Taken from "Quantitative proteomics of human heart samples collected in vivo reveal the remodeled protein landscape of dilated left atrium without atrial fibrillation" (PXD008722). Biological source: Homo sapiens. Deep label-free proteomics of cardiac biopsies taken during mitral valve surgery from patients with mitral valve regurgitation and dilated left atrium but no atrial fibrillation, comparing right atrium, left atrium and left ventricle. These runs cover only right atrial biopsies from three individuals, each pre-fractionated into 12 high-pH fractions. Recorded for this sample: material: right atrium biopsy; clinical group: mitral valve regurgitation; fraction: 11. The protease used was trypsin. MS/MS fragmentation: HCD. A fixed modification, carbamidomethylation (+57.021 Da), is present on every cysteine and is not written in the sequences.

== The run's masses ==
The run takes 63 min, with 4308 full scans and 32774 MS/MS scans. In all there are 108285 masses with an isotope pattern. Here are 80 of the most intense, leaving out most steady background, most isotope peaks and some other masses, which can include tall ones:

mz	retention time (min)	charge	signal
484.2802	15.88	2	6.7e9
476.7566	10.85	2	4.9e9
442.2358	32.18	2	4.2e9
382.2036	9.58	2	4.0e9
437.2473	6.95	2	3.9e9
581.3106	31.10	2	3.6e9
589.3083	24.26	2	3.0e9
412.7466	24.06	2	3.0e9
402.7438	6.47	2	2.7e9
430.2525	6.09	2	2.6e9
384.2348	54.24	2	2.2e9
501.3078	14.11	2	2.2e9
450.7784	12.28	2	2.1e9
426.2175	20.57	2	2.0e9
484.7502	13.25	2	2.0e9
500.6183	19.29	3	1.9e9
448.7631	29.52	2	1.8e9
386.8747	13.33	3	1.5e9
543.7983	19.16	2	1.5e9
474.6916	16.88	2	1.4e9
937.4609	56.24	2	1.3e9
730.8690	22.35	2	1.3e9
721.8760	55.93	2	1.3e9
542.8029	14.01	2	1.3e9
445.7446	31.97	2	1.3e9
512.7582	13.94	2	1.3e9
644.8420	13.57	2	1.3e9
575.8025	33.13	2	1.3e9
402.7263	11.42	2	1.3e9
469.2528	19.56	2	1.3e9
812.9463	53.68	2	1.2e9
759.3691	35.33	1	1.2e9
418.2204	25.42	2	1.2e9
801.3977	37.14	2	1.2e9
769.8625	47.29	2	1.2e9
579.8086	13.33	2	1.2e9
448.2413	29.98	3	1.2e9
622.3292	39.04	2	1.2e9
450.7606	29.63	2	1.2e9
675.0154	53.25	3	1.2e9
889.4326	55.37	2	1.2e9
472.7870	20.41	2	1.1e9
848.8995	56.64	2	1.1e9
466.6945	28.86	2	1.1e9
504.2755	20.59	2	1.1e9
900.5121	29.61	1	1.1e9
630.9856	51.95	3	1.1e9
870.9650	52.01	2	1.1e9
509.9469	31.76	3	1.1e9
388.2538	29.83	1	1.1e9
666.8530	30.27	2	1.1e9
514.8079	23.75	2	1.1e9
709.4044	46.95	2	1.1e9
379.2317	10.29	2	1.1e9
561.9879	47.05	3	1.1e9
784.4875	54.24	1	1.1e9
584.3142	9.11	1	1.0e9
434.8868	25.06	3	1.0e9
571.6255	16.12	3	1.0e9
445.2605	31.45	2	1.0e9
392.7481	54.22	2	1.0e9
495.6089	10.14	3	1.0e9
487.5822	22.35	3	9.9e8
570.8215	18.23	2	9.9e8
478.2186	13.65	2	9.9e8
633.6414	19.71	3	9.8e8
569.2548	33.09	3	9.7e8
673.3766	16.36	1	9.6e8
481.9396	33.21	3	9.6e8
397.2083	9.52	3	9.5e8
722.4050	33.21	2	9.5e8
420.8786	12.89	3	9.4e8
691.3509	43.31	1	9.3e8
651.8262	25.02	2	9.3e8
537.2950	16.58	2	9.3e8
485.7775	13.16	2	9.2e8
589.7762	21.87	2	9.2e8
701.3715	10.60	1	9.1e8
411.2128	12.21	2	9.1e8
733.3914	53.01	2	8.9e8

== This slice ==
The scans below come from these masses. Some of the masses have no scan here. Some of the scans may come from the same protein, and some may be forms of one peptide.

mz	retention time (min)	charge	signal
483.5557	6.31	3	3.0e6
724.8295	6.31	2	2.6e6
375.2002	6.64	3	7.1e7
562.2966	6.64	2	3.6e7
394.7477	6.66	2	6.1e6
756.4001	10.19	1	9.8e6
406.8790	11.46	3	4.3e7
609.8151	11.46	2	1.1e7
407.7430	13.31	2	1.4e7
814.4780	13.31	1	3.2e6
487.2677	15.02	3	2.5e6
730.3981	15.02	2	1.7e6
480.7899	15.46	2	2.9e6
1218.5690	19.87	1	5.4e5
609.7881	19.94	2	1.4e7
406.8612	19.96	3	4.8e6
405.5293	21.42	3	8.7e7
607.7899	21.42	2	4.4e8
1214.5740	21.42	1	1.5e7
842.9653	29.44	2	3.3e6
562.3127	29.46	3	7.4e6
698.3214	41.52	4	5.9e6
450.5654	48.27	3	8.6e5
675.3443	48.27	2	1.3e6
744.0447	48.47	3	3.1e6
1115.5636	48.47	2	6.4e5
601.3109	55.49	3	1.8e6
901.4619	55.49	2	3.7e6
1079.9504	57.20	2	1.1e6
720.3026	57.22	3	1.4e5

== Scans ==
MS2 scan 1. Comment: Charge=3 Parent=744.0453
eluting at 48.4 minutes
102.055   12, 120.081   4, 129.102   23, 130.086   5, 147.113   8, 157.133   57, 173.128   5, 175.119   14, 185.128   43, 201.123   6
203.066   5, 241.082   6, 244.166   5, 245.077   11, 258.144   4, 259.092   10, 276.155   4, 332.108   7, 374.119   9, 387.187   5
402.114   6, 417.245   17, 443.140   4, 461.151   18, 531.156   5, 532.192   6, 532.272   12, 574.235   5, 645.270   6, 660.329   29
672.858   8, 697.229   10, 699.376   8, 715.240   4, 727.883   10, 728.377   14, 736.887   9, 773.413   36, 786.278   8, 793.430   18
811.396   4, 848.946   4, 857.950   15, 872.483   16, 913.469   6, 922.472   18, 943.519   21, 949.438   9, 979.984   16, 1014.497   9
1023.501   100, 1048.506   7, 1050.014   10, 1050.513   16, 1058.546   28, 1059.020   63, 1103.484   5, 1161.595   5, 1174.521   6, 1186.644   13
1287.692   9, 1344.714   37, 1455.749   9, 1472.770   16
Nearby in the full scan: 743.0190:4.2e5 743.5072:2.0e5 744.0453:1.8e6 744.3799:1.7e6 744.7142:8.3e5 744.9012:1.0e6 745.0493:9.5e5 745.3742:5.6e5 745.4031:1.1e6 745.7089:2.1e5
Candidates, best first:
- IASDEEIQGTKDAVIQDLER (secure, 99%)
Interpreted peaks: 102.06 [imm. E]; 157.13 [a2]; 175.12 [y1]; 185.13 [b2]; 203.07 [internal SD]; 241.08 [internal EE-H2O]; 244.17 [a3]; 245.08 [internal DE]; 259.09 [internal EE]; 332.11 [internal SDE]; 374.12 [internal DEE]; 387.19 [b4]; 417.25 [y3]; 461.15 [internal SDEE]; 532.27 [y4]; 645.27 [b6]; 660.33 [y5]; 672.86 [y12 2+]; 727.88 [y13-H2O 2+]; 728.38 [y13-NH3 2+]; 736.89 [y13 2+]; 773.41 [y6]; 793.43 [y14 2+]; 848.95 [y15-H2O 2+]; 857.95 [y15 2+]; 872.48 [y7]; 913.47 [y16-H2O 2+]; 922.47 [y16 2+]; 943.52 [y8]; 979.98 [y17 2+]; 1014.50 [y18-H2O 2+]; 1023.50 [y18 2+]; 1050.01 [y19-H2O 2+]; 1050.51 [y19-NH3 2+]; 1058.55 [y9]; 1059.02 [y19 2+]; 1186.64 [y10]; 1287.69 [y11]; 1344.71 [y12]; 1455.75 [y13-NH3]; 1472.77 [y13]

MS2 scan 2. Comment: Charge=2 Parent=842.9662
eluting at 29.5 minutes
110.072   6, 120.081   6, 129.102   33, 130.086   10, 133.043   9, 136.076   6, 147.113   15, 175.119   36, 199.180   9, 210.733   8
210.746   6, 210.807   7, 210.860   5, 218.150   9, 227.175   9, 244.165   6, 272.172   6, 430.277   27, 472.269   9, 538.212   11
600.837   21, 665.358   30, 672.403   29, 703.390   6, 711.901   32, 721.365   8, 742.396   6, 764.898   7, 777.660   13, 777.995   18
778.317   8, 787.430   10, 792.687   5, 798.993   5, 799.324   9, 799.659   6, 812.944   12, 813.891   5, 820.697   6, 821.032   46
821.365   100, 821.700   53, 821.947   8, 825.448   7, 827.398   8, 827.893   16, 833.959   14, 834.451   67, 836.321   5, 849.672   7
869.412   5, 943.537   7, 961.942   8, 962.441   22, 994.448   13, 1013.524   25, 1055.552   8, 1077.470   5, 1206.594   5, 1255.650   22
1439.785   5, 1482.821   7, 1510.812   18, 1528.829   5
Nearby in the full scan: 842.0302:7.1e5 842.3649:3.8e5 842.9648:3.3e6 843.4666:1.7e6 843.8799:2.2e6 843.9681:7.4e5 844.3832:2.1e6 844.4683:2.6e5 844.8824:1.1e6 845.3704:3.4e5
Candidates, best first:
- LLEEKERDLELAAR (secure, 99%)
Interpreted peaks: 175.12 [y1]; 199.18 [a2]; 227.18 [b2]; 430.28 [y4]; 472.27 [y8 2+]; 600.84 [y10 2+]; 665.36 [y11 2+]; 672.40 [y6]; 721.37 [y12-NH3 2+]; 742.40 [b6]; 787.43 [y7]; 833.96 [p-H2O 2+]; 834.45 [p-NH3 2+]; 943.54 [y8]; 1013.52 [b8]; 1055.55 [y9-NH3]; 1255.65 [b10]; 1482.82 [a13]; 1510.81 [b13]

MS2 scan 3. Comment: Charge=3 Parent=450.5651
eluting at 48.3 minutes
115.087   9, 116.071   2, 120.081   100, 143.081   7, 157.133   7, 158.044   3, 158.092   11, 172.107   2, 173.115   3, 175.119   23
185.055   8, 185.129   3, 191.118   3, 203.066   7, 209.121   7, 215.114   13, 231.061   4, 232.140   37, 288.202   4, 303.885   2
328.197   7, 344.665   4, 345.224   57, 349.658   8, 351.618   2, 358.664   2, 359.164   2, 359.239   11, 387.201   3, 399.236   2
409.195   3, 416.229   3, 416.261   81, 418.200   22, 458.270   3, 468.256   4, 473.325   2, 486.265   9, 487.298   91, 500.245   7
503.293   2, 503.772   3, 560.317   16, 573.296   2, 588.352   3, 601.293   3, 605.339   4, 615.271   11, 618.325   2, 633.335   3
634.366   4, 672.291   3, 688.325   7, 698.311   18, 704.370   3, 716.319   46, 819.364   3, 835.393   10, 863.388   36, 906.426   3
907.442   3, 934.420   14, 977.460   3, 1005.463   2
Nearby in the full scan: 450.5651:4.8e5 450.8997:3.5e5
Candidates, best first:
- N[Deamidated]DLRDTFAALGR (probable, 95%)
Interpreted peaks: 115.09 [internal AA-CO]; 120.08 [imm. F]; 143.08 [internal AA]; 157.13 [internal AL-CO]; 158.09 [y1-NH3]; 173.12 [y3 2+]; 175.12 [y1]; 185.13 [internal AL]; 203.07 [a2]; 215.11 [y2-NH3]; 231.06 [b2]; 232.14 [y2]; 328.20 [y3-NH3]; 345.22 [y3]; 349.66 [b6-H2O 2+]; 358.66 [b6 2+]; 399.24 [y4-NH3]; 416.26 [y4]; 486.27 [internal LRDT]; 487.30 [y5]; 500.25 [b4]; 503.77 [y9 2+]; 560.32 [y10 2+]; 615.27 [b5]; 634.37 [y6]; 688.33 [a6]; 698.31 [b6-H2O]; 716.32 [b6]; 835.39 [a7]; 863.39 [b7]; 906.43 [a8]; 934.42 [b8]; 977.46 [a9]; 1005.46 [b9]

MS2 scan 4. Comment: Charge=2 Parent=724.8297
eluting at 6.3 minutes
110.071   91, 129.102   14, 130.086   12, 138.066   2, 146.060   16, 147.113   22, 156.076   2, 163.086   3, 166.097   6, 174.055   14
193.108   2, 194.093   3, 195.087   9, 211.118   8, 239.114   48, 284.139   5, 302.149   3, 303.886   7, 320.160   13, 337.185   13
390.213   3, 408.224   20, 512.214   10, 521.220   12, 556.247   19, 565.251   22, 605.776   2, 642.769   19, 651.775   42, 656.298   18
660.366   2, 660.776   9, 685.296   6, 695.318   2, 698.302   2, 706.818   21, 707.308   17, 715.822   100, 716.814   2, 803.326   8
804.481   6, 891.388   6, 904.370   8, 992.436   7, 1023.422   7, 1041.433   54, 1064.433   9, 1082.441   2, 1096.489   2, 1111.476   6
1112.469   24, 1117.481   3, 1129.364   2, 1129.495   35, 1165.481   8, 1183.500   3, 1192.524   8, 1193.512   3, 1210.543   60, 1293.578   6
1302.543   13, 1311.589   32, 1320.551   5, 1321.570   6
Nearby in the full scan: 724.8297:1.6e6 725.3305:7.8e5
Candidates, best first:
- HTGGGRESGSDAW[Trp->Kynurenin]K (probable, 90%)
Interpreted peaks: 110.07 [imm. H]; 129.10 [y1-H2O]; 130.09 [y1-NH3]; 147.11 [y1]; 211.12 [a2]; 239.11 [b2]; 320.16 [y2-NH3]; 337.19 [y2]; 390.21 [y3-H2O]; 408.22 [y3]; 512.21 [b11-H2O 2+]; 521.22 [b11 2+]; 605.78 [y12 2+]; 642.77 [b13-H2O 2+]; 651.78 [b13 2+]; 656.30 [y13 2+]; 695.32 [b7]; 715.82 [p-H2O 2+]; 1023.42 [b11-H2O]; 1041.43 [b11]; 1112.47 [b12]; 1192.52 [y12-H2O]; 1193.51 [y12-NH3]; 1210.54 [y12]; 1293.58 [y13-H2O]; 1302.54 [b13]; 1311.59 [y13]

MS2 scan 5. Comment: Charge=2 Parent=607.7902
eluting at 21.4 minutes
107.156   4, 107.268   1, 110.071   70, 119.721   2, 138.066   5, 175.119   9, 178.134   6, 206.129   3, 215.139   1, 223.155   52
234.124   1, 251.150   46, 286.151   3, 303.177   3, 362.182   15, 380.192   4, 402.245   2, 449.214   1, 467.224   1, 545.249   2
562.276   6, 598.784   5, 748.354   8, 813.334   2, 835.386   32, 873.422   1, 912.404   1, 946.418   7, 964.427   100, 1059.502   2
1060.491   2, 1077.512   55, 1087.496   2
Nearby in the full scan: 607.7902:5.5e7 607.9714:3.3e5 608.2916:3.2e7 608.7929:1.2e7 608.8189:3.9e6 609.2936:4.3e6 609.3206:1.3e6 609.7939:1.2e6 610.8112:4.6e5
Candidates, best first:
- HLESWCVQR (secure, 99%)
Interpreted peaks: 110.07 [imm. H]; 175.12 [y1]; 223.16 [a2]; 251.15 [b2]; 286.15 [y2-NH3]; 303.18 [y2]; 362.18 [b3-H2O]; 380.19 [b3]; 402.25 [y3]; 449.21 [b4-H2O]; 467.22 [b4]; 545.25 [y4-NH3]; 562.28 [y4]; 598.78 [p-H2O 2+]; 748.35 [y5]; 813.33 [b6]; 835.39 [y6]; 912.40 [b7]; 946.42 [y7-H2O]; 964.43 [y7]; 1059.50 [y8-H2O]; 1060.49 [y8-NH3]; 1077.51 [y8]

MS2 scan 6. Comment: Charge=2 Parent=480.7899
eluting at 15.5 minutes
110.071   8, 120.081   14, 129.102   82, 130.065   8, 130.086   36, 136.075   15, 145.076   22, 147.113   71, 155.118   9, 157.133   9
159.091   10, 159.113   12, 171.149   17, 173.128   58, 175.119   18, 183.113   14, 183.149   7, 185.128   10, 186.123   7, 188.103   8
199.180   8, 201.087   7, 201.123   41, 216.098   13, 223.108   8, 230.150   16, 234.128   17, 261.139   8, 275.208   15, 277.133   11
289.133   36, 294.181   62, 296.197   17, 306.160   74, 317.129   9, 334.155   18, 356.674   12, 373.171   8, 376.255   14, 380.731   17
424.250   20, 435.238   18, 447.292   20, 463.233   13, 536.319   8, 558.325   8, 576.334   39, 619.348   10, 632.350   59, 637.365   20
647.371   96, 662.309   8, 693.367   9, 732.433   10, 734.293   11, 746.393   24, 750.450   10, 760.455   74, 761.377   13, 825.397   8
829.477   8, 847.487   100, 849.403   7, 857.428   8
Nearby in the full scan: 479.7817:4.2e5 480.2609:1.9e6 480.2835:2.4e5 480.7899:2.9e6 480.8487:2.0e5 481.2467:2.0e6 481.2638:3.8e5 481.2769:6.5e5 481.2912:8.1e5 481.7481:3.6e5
Candidates, best first:
- LSLAEATKK (secure, 99%)
Interpreted peaks: 129.10 [y1-H2O]; 130.09 [y1-NH3]; 147.11 [y1]; 157.13 [internal LA-CO]; 173.13 [a2]; 183.11 [b2-H2O]; 185.13 [internal LA]; 201.09 [internal AE]; 201.12 [b2]; 230.15 [internal TK]; 275.21 [y2]; 296.20 [b3-H2O]; 373.17 [internal AEAT]; 376.26 [y3]; 380.73 [y7 2+]; 424.25 [y8 2+]; 447.29 [y4]; 558.33 [y5-H2O]; 576.33 [y5]; 647.37 [y6]; 760.46 [y7]; 829.48 [y8-H2O]; 847.49 [y8]

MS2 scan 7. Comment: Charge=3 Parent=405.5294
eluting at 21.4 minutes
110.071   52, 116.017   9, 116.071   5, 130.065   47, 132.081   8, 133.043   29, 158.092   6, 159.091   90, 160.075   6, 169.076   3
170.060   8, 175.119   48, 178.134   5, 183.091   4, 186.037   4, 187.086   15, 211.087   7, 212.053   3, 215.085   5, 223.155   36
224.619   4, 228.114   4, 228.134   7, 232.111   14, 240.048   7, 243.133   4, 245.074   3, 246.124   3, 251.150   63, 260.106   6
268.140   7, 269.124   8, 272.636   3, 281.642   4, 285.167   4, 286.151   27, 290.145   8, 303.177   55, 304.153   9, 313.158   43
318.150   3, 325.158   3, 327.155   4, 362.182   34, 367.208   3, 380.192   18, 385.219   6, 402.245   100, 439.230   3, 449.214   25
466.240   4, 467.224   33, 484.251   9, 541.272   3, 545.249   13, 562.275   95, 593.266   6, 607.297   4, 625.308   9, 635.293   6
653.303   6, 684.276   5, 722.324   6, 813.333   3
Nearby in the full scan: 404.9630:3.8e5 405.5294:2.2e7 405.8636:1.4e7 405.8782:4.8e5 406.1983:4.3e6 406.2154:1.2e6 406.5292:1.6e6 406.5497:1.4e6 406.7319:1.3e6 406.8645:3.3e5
The same neutral mass as scan 5, in a different charge state and at about the same time. Shared peaks include scan 5's b2, b3, b4, b6, y1, y2, y3 and y4.
Candidates, best first:
- HLESWCVQR (secure, 99%)
Interpreted peaks: 110.07 [imm. H]; 133.04 [imm. C(cam)]; 158.09 [y1-NH3]; 159.09 [imm. W]; 175.12 [y1]; 223.16 [a2]; 228.13 [internal VQ]; 232.11 [internal CV-CO]; 243.13 [internal LE]; 251.15 [b2]; 260.11 [internal CV]; 281.64 [y4 2+]; 285.17 [y2-H2O]; 286.15 [y2-NH3]; 303.18 [y2]; 318.15 [b5-H2O 2+]; 327.16 [b5 2+]; 362.18 [b3-H2O]; 380.19 [b3]; 385.22 [y3-NH3]; 402.25 [y3]; 439.23 [a4]; 449.21 [b4-H2O]; 467.22 [b4]; 545.25 [y4-NH3]; 562.28 [y4]; 625.31 [a5]; 635.29 [b5-H2O]; 653.30 [b5]; 813.33 [b6]

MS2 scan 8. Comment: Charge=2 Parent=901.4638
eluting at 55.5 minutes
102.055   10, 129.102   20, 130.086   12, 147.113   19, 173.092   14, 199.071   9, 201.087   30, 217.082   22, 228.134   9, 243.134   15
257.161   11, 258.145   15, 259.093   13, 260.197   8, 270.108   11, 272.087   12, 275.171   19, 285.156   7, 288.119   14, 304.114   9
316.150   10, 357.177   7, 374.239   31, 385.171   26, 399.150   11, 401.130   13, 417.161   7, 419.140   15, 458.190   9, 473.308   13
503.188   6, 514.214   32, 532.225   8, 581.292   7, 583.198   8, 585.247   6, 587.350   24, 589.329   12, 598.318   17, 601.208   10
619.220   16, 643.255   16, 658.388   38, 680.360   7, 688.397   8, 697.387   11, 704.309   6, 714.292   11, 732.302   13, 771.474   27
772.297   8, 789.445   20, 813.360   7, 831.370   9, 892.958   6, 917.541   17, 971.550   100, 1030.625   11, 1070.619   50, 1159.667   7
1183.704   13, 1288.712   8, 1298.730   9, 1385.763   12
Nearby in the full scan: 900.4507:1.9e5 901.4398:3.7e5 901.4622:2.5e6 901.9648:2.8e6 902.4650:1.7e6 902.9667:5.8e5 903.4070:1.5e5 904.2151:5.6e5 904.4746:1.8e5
Candidates, best first:
- AESESDLVAEIANVVQK (secure, 99%)
Interpreted peaks: 102.06 [imm. E]; 129.10 [y1-H2O]; 130.09 [y1-NH3]; 147.11 [y1]; 173.09 [a2]; 199.07 [internal ES-H2O]; 201.09 [b2]; 217.08 [internal ES]; 228.13 [internal VQ]; 243.13 [internal EI]; 257.16 [y2-H2O]; 258.15 [y2-NH3]; 270.11 [b3-H2O]; 275.17 [y2]; 285.16 [internal ANV]; 288.12 [b3]; 304.11 [internal SES]; 316.15 [internal SDL]; 374.24 [y3]; 399.15 [b4-H2O]; 417.16 [b4]; 419.14 [internal SESD]; 473.31 [y4]; 587.35 [y5]; 601.21 [b6-H2O]; 619.22 [b6]; 658.39 [y6]; 704.31 [a7]; 714.29 [b7-H2O]; 732.30 [b7]; 771.47 [y7]; 813.36 [b8-H2O]; 831.37 [b8]; 971.55 [y9]; 1070.62 [y10]; 1183.70 [y11]; 1298.73 [y12]; 1385.76 [y13]

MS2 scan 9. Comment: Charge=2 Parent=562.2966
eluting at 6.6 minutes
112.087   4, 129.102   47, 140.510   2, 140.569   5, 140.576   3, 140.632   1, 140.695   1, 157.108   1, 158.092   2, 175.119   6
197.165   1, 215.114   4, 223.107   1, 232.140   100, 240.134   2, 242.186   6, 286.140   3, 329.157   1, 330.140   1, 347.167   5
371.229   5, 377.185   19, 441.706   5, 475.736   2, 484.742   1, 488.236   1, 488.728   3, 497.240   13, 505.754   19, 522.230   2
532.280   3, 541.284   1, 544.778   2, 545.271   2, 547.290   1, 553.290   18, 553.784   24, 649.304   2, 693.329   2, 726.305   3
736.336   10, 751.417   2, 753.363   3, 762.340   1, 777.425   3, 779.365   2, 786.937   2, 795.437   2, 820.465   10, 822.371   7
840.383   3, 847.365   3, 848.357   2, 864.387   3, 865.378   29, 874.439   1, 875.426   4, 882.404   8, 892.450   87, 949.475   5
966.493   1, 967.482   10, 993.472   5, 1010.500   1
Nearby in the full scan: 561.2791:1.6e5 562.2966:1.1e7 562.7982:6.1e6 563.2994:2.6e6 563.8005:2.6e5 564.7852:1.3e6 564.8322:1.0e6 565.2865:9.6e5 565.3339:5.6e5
Candidates, best first:
- IKESYRN[Deamidated]GR (secure, 99%)
Interpreted peaks: 112.09 [imm. R-NH3]; 157.11 [y1-H2O]; 158.09 [y1-NH3]; 175.12 [y1]; 215.11 [y2-NH3]; 232.14 [y2]; 242.19 [b2]; 329.16 [y3-H2O]; 330.14 [y3-NH3]; 347.17 [y3]; 371.23 [b3]; 377.19 [y6 2+]; 441.71 [y7 2+]; 497.24 [y8-NH3 2+]; 505.75 [y8 2+]; 522.23 [internal SYRN[Deamidated]]; 553.29 [p-H2O 2+]; 553.78 [p-NH3 2+]; 649.30 [y5-NH3]; 736.34 [y6-NH3]; 753.36 [y6]; 777.43 [b6]; 864.39 [y7-H2O]; 865.38 [y7-NH3]; 874.44 [b7-H2O]; 875.43 [b7-NH3]; 882.40 [y7]; 892.45 [b7]; 949.48 [b8]; 993.47 [y8-NH3]; 1010.50 [y8]

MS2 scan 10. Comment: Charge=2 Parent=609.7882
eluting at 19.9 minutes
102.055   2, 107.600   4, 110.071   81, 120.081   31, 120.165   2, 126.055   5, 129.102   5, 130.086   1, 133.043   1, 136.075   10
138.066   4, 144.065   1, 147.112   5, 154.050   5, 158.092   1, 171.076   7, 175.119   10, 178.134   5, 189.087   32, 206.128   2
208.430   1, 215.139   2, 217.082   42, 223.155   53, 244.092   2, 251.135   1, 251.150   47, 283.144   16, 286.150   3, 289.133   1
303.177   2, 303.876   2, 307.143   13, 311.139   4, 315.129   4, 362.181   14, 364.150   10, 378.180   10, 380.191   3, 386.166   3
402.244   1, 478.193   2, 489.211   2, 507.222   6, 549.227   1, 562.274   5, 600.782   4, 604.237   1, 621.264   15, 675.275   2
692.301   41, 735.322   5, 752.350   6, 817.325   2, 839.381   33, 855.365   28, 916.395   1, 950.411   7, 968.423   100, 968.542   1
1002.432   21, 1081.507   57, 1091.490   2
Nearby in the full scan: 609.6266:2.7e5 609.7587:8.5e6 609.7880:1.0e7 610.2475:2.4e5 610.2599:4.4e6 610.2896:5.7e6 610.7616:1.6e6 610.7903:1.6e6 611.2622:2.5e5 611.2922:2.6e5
Compared with scan 7, the neutral mass is about 4.00 Da heavier. The peaks in common include scan 7's b2, b3, y1, y2, y3 and y4. Shifted by that mass: scan 7's b6 to 817.33.
Candidates, best first:
- HLESW[Trp->Kynurenin]CVQR (probable, 90%)
Interpreted peaks: 102.06 [imm. E]; 110.07 [imm. H]; 133.04 [imm. C(cam)]; 158.09 [y1-NH3]; 175.12 [y1]; 189.09 [internal ES-CO]; 217.08 [internal ES]; 223.16 [a2]; 251.15 [b2]; 286.15 [y2-NH3]; 303.18 [y2]; 362.18 [b3-H2O]; 380.19 [b3]; 402.24 [y3]; 562.27 [y4]; 600.78 [p-H2O 2+]; 735.32 [y5-NH3]; 752.35 [y5]; 817.33 [b6]; 839.38 [y6]; 916.40 [b7]; 950.41 [y7-H2O]; 968.42 [y7]; 1081.51 [y8]

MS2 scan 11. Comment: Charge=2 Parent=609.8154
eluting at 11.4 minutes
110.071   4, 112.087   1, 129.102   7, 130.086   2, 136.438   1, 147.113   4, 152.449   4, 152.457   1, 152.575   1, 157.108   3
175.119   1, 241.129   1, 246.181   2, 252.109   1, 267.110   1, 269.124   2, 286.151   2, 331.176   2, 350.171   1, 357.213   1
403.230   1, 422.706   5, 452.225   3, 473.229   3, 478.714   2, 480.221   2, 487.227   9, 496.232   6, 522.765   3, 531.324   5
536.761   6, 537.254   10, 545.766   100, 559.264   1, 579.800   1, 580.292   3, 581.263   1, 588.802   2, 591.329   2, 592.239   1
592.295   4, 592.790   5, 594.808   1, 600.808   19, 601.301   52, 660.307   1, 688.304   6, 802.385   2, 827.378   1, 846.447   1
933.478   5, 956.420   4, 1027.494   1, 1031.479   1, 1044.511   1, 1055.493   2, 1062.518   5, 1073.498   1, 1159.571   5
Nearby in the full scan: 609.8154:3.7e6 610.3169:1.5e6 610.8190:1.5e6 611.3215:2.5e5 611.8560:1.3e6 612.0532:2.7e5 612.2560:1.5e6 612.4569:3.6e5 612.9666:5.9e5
Candidates, best first:
- RESWEREVK (secure, 99%)
Interpreted peaks: 112.09 [imm. R-NH3]; 129.10 [y1-H2O]; 130.09 [y1-NH3]; 147.11 [y1]; 246.18 [y2]; 269.12 [b2-NH3]; 286.15 [b2]; 357.21 [y3-H2O]; 422.71 [b6 2+]; 478.71 [b7-NH3 2+]; 487.23 [b7 2+]; 531.32 [y4]; 536.76 [b8 2+]; 559.26 [b4]; 600.81 [p-H2O 2+]; 601.30 [p-NH3 2+]; 660.31 [a5]; 688.30 [b5]; 827.38 [b6-NH3]; 846.45 [y6]; 933.48 [y7]; 956.42 [b7-NH3]; 1044.51 [y8-H2O]; 1055.49 [b8-NH3]; 1062.52 [y8]

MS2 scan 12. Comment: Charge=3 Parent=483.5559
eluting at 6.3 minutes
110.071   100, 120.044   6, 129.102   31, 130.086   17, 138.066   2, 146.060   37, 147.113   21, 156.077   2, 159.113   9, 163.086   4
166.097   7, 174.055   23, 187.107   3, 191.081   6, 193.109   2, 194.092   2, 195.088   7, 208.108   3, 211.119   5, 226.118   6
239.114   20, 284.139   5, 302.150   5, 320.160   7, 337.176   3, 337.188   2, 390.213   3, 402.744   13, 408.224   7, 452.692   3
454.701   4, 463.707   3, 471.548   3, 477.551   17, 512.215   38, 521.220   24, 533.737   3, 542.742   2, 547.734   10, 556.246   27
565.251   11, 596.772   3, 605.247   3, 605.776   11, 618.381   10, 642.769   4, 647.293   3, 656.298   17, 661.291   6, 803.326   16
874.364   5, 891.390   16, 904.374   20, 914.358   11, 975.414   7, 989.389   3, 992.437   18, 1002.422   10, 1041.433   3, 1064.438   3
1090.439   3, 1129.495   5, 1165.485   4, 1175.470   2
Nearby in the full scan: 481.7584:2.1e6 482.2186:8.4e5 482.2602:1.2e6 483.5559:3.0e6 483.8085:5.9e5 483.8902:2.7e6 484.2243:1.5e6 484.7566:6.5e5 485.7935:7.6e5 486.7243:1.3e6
Candidates, best first:
- HTGGGRESGSDAW[Trp->Kynurenin]K (uncertain, 40%)
- other (uncertain, 60%)
Interpreted peaks: 110.07 [imm. H]; 129.10 [y1-H2O]; 130.09 [y1-NH3]; 147.11 [y1]; 211.12 [a2]; 239.11 [b2]; 320.16 [y2-NH3]; 337.19 [y2]; 390.21 [y3-H2O]; 408.22 [y3]; 454.70 [b10-H2O 2+]; 463.71 [b10 2+]; 477.55 [p-H2O 3+]; 512.22 [b11-H2O 2+]; 521.22 [b11 2+]; 547.73 [b12-H2O 2+]; 596.77 [y12-H2O 2+]; 605.78 [y12 2+]; 642.77 [b13-H2O 2+]; 647.29 [y13-H2O 2+]; 656.30 [y13 2+]; 1041.43 [b11]

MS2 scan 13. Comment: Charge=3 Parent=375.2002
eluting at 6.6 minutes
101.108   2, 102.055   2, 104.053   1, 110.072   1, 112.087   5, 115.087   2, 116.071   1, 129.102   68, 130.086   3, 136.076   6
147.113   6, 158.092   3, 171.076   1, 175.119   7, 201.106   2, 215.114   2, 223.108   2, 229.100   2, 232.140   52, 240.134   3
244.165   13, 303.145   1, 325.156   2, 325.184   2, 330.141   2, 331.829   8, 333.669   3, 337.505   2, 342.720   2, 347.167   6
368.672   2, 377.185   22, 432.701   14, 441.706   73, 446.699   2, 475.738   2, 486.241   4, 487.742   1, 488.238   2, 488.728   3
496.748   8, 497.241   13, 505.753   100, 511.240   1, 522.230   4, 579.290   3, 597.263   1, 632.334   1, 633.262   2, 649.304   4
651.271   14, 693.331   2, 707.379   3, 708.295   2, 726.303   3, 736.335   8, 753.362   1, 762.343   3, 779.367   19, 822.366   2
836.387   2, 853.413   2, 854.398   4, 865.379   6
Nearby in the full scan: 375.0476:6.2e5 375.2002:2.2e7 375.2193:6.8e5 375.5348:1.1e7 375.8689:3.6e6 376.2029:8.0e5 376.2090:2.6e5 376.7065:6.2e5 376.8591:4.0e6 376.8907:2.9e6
Same neutral mass as scan 9, in a different charge state and at about the same time. Recurring here: scan 9's y1, y2, y3, y6, y6 2+, y7 2+ and y8 2+.
Candidates, best first:
- IKESYRN[Deamidated]GR (secure, 99%)
Interpreted peaks: 101.11 [imm. K]; 102.06 [imm. E]; 112.09 [imm. R-NH3]; 136.08 [imm. Y]; 158.09 [y1-NH3]; 175.12 [y1]; 215.11 [y2-NH3]; 232.14 [y2]; 325.16 [y5-NH3 2+]; 330.14 [y3-NH3]; 333.67 [y5 2+]; 337.51 [y8 3+]; 347.17 [y3]; 368.67 [y6-NH3 2+]; 377.19 [y6 2+]; 432.70 [y7-H2O 2+]; 441.71 [y7 2+]; 486.24 [y4-NH3]; 496.75 [y8-H2O 2+]; 497.24 [y8-NH3 2+]; 505.75 [y8 2+]; 522.23 [internal SYRN[Deamidated]]; 649.30 [y5-NH3]; 736.34 [y6-NH3]; 753.36 [y6]; 865.38 [y7-NH3]

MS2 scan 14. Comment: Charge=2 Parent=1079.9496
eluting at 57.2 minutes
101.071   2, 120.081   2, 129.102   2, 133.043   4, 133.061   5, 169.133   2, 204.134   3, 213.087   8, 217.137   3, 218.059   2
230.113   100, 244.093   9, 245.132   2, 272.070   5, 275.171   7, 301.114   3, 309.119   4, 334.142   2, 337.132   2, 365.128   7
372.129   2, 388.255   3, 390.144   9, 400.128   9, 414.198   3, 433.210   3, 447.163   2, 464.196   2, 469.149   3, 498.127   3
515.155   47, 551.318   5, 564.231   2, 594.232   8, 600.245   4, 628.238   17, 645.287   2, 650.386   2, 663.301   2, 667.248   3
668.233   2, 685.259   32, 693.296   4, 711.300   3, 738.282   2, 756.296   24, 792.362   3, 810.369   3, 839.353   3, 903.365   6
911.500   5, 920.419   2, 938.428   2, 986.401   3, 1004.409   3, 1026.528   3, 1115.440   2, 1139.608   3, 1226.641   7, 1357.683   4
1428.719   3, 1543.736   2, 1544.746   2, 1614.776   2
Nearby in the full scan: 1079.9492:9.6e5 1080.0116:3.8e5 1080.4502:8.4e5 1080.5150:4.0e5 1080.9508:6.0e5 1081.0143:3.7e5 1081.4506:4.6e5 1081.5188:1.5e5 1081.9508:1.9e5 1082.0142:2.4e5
Candidates, best first:
- [Gln->pyro-Glu]-QCQDLGAFTESM[Oxidation]VVFGCPN (secure, 99%)
Interpreted peaks: 101.07 [imm. Q]; 120.08 [imm. F]; 133.04 [imm. C(cam)]; 133.06 [y1]; 213.09 [y2-NH3]; 218.06 [internal GC]; 230.11 [y2]; 244.09 [internal QD]; 272.07 [b2]; 334.14 [internal SM[Oxidation]V]; 365.13 [internal FGC]; 372.13 [a3]; 390.14 [y3]; 400.13 [b3]; 414.20 [internal QDLG]; 433.21 [internal SM[Oxidation]VV]; 447.16 [y4]; 464.20 [internal VFGC]; 498.13 [b4-NH3]; 515.16 [b4]; 594.23 [y5]; 600.25 [a5]; 628.24 [b5]; 667.25 [b6-H2O]; 668.23 [b6-NH3]; 685.26 [b6]; 693.30 [y6]; 738.28 [b7-H2O]; 756.30 [b7]; 792.36 [y7]; 903.37 [b8]; 986.40 [b9-H2O]; 1004.41 [b9]; 1115.44 [b10-H2O]
Likely interfering peptide: IMNGEADAMSLDGGFVYIAGK [z=2] - 204.13 [y2]; 245.13 [b2]; 275.17 [y3]; 388.26 [y4]; 551.32 [y5]; 650.39 [y6]; 911.50 [y9]; 1026.53 [y10]; 1139.61 [y11]; 1226.64 [y12]; 1357.68 [y13]; 1428.72 [y14]; 1543.74 [y15]; 1614.78 [y16]

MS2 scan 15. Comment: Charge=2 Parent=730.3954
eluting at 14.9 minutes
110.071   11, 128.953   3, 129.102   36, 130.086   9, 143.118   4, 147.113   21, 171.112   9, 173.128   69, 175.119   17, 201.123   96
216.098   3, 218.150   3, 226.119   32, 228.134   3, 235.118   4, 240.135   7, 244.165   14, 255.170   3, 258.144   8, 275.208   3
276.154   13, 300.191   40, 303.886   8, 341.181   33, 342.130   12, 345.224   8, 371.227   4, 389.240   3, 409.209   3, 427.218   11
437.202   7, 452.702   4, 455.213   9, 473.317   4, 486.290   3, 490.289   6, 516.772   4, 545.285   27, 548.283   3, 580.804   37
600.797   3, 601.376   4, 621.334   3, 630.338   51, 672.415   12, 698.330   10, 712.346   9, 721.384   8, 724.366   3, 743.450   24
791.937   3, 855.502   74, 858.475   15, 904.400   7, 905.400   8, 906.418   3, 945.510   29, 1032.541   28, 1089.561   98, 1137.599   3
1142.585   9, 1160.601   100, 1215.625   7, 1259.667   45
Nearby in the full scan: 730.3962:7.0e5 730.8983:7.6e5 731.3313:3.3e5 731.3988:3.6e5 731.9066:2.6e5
Candidates, best first:
- TVVAGSSDAAQKAVR (secure, 99%)
Interpreted peaks: 143.12 [internal VA-CO]; 171.11 [internal VA]; 173.13 [a2]; 175.12 [y1]; 201.12 [b2]; 216.10 [internal AGS]; 228.13 [internal VAG]; 300.19 [b3]; 345.22 [y3]; 371.23 [b4]; 473.32 [y4]; 516.77 [y10 2+]; 545.29 [y11 2+]; 580.80 [y12 2+]; 601.38 [y5]; 621.33 [y13-H2O 2+]; 630.34 [y13 2+]; 672.42 [y6]; 721.38 [p-H2O 2+]; 743.45 [y7]; 858.48 [y8]; 945.51 [y9]; 1032.54 [y10]; 1089.56 [y11]; 1142.59 [y12-H2O]; 1160.60 [y12]; 1259.67 [y13]

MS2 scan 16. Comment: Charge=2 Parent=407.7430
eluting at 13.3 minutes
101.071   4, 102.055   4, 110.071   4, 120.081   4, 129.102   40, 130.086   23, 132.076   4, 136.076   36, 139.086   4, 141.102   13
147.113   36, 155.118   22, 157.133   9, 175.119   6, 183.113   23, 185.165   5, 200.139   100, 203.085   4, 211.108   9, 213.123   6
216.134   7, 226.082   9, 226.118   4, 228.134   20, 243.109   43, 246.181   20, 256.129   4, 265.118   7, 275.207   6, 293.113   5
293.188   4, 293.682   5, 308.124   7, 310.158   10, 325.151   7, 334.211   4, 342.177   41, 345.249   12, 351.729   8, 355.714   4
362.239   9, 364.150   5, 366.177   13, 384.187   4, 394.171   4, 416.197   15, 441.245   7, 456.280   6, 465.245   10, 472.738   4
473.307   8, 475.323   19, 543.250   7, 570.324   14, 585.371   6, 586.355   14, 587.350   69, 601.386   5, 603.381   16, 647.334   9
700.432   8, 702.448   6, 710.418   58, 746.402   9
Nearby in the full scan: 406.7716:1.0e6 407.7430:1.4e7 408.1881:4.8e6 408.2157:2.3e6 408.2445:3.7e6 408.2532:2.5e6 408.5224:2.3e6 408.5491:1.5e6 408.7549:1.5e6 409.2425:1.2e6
Candidates, best first:
- NINQVVK (secure, 99%)
Interpreted peaks: 101.07 [imm. Q]; 129.10 [y1-H2O]; 130.09 [y1-NH3]; 147.11 [y1]; 200.14 [a2]; 211.11 [b2-NH3]; 228.13 [b2]; 243.11 [internal NQ]; 246.18 [y2]; 325.15 [b3-NH3]; 342.18 [b3]; 345.25 [y3]; 441.25 [internal NQVV]; 456.28 [y4-NH3]; 473.31 [y4]; 570.32 [y5-NH3]; 587.35 [y5]; 700.43 [y6]

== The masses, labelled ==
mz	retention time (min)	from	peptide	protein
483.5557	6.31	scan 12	HTGGGRESGSDAW[Trp->Kynurenin]K (only a guess)	ALDH7A1, if the peptide is right
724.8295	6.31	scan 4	HTGGGRESGSDAW[Trp->Kynurenin]K	ALDH7A1
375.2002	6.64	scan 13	IKESYRN[Deamidated]GR	PFKM
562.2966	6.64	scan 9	IKESYRN[Deamidated]GR	PFKM
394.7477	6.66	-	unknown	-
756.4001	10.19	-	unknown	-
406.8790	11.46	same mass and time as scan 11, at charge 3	RESWEREVK	NDUFB9
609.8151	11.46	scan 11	RESWEREVK	NDUFB9
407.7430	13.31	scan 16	NINQVVK	TRAK1
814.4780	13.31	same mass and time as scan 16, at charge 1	NINQVVK	TRAK1
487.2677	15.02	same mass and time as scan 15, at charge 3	TVVAGSSDAAQKAVR	DDAH2
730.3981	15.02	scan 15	TVVAGSSDAAQKAVR	DDAH2
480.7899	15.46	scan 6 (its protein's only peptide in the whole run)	LSLAEATKK	MX2 (rests on one peptide)
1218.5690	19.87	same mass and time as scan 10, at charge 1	HLESW[Trp->Kynurenin]CVQR	NDUFB9
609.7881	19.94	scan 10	HLESW[Trp->Kynurenin]CVQR	NDUFB9
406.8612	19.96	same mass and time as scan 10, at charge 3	HLESW[Trp->Kynurenin]CVQR	NDUFB9
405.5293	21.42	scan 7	HLESWCVQR	NDUFB9
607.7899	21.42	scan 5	HLESWCVQR	NDUFB9
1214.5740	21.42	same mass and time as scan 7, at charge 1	HLESWCVQR	NDUFB9
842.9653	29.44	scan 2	LLEEKERDLELAAR	TRAK1
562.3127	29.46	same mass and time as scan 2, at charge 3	LLEEKERDLELAAR	TRAK1
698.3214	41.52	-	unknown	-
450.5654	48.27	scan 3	N[Deamidated]DLRDTFAALGR	MYL2
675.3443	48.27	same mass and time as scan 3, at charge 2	N[Deamidated]DLRDTFAALGR	MYL2
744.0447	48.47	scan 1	IASDEEIQGTKDAVIQDLER	PALLD
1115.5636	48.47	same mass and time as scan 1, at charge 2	IASDEEIQGTKDAVIQDLER	PALLD
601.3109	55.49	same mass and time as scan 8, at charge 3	AESESDLVAEIANVVQK	PAM
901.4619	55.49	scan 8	AESESDLVAEIANVVQK	PAM
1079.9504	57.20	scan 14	[Gln->pyro-Glu]-QCQDLGAFTESM[Oxidation]VVFGCPN	C3
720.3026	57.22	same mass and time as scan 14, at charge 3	[Gln->pyro-Glu]-QCQDLGAFTESM[Oxidation]VVFGCPN	C3

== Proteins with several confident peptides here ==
- Scans 2 and 16: 2 peptides of Trafficking kinesin-binding protein 1 (TRAK1, Q9UPV9). These scans cover residues 118-131 and 408-414 of its 953 residues.
- Scans 5, 7, 10 and 11: 2 peptides of NADH dehydrogenase [ubiquinone] 1 beta subcomplex subunit 9 (NDUFB9, Q9Y6M9). These scans cover residues 26-34 and 130-138 of its 179 residues.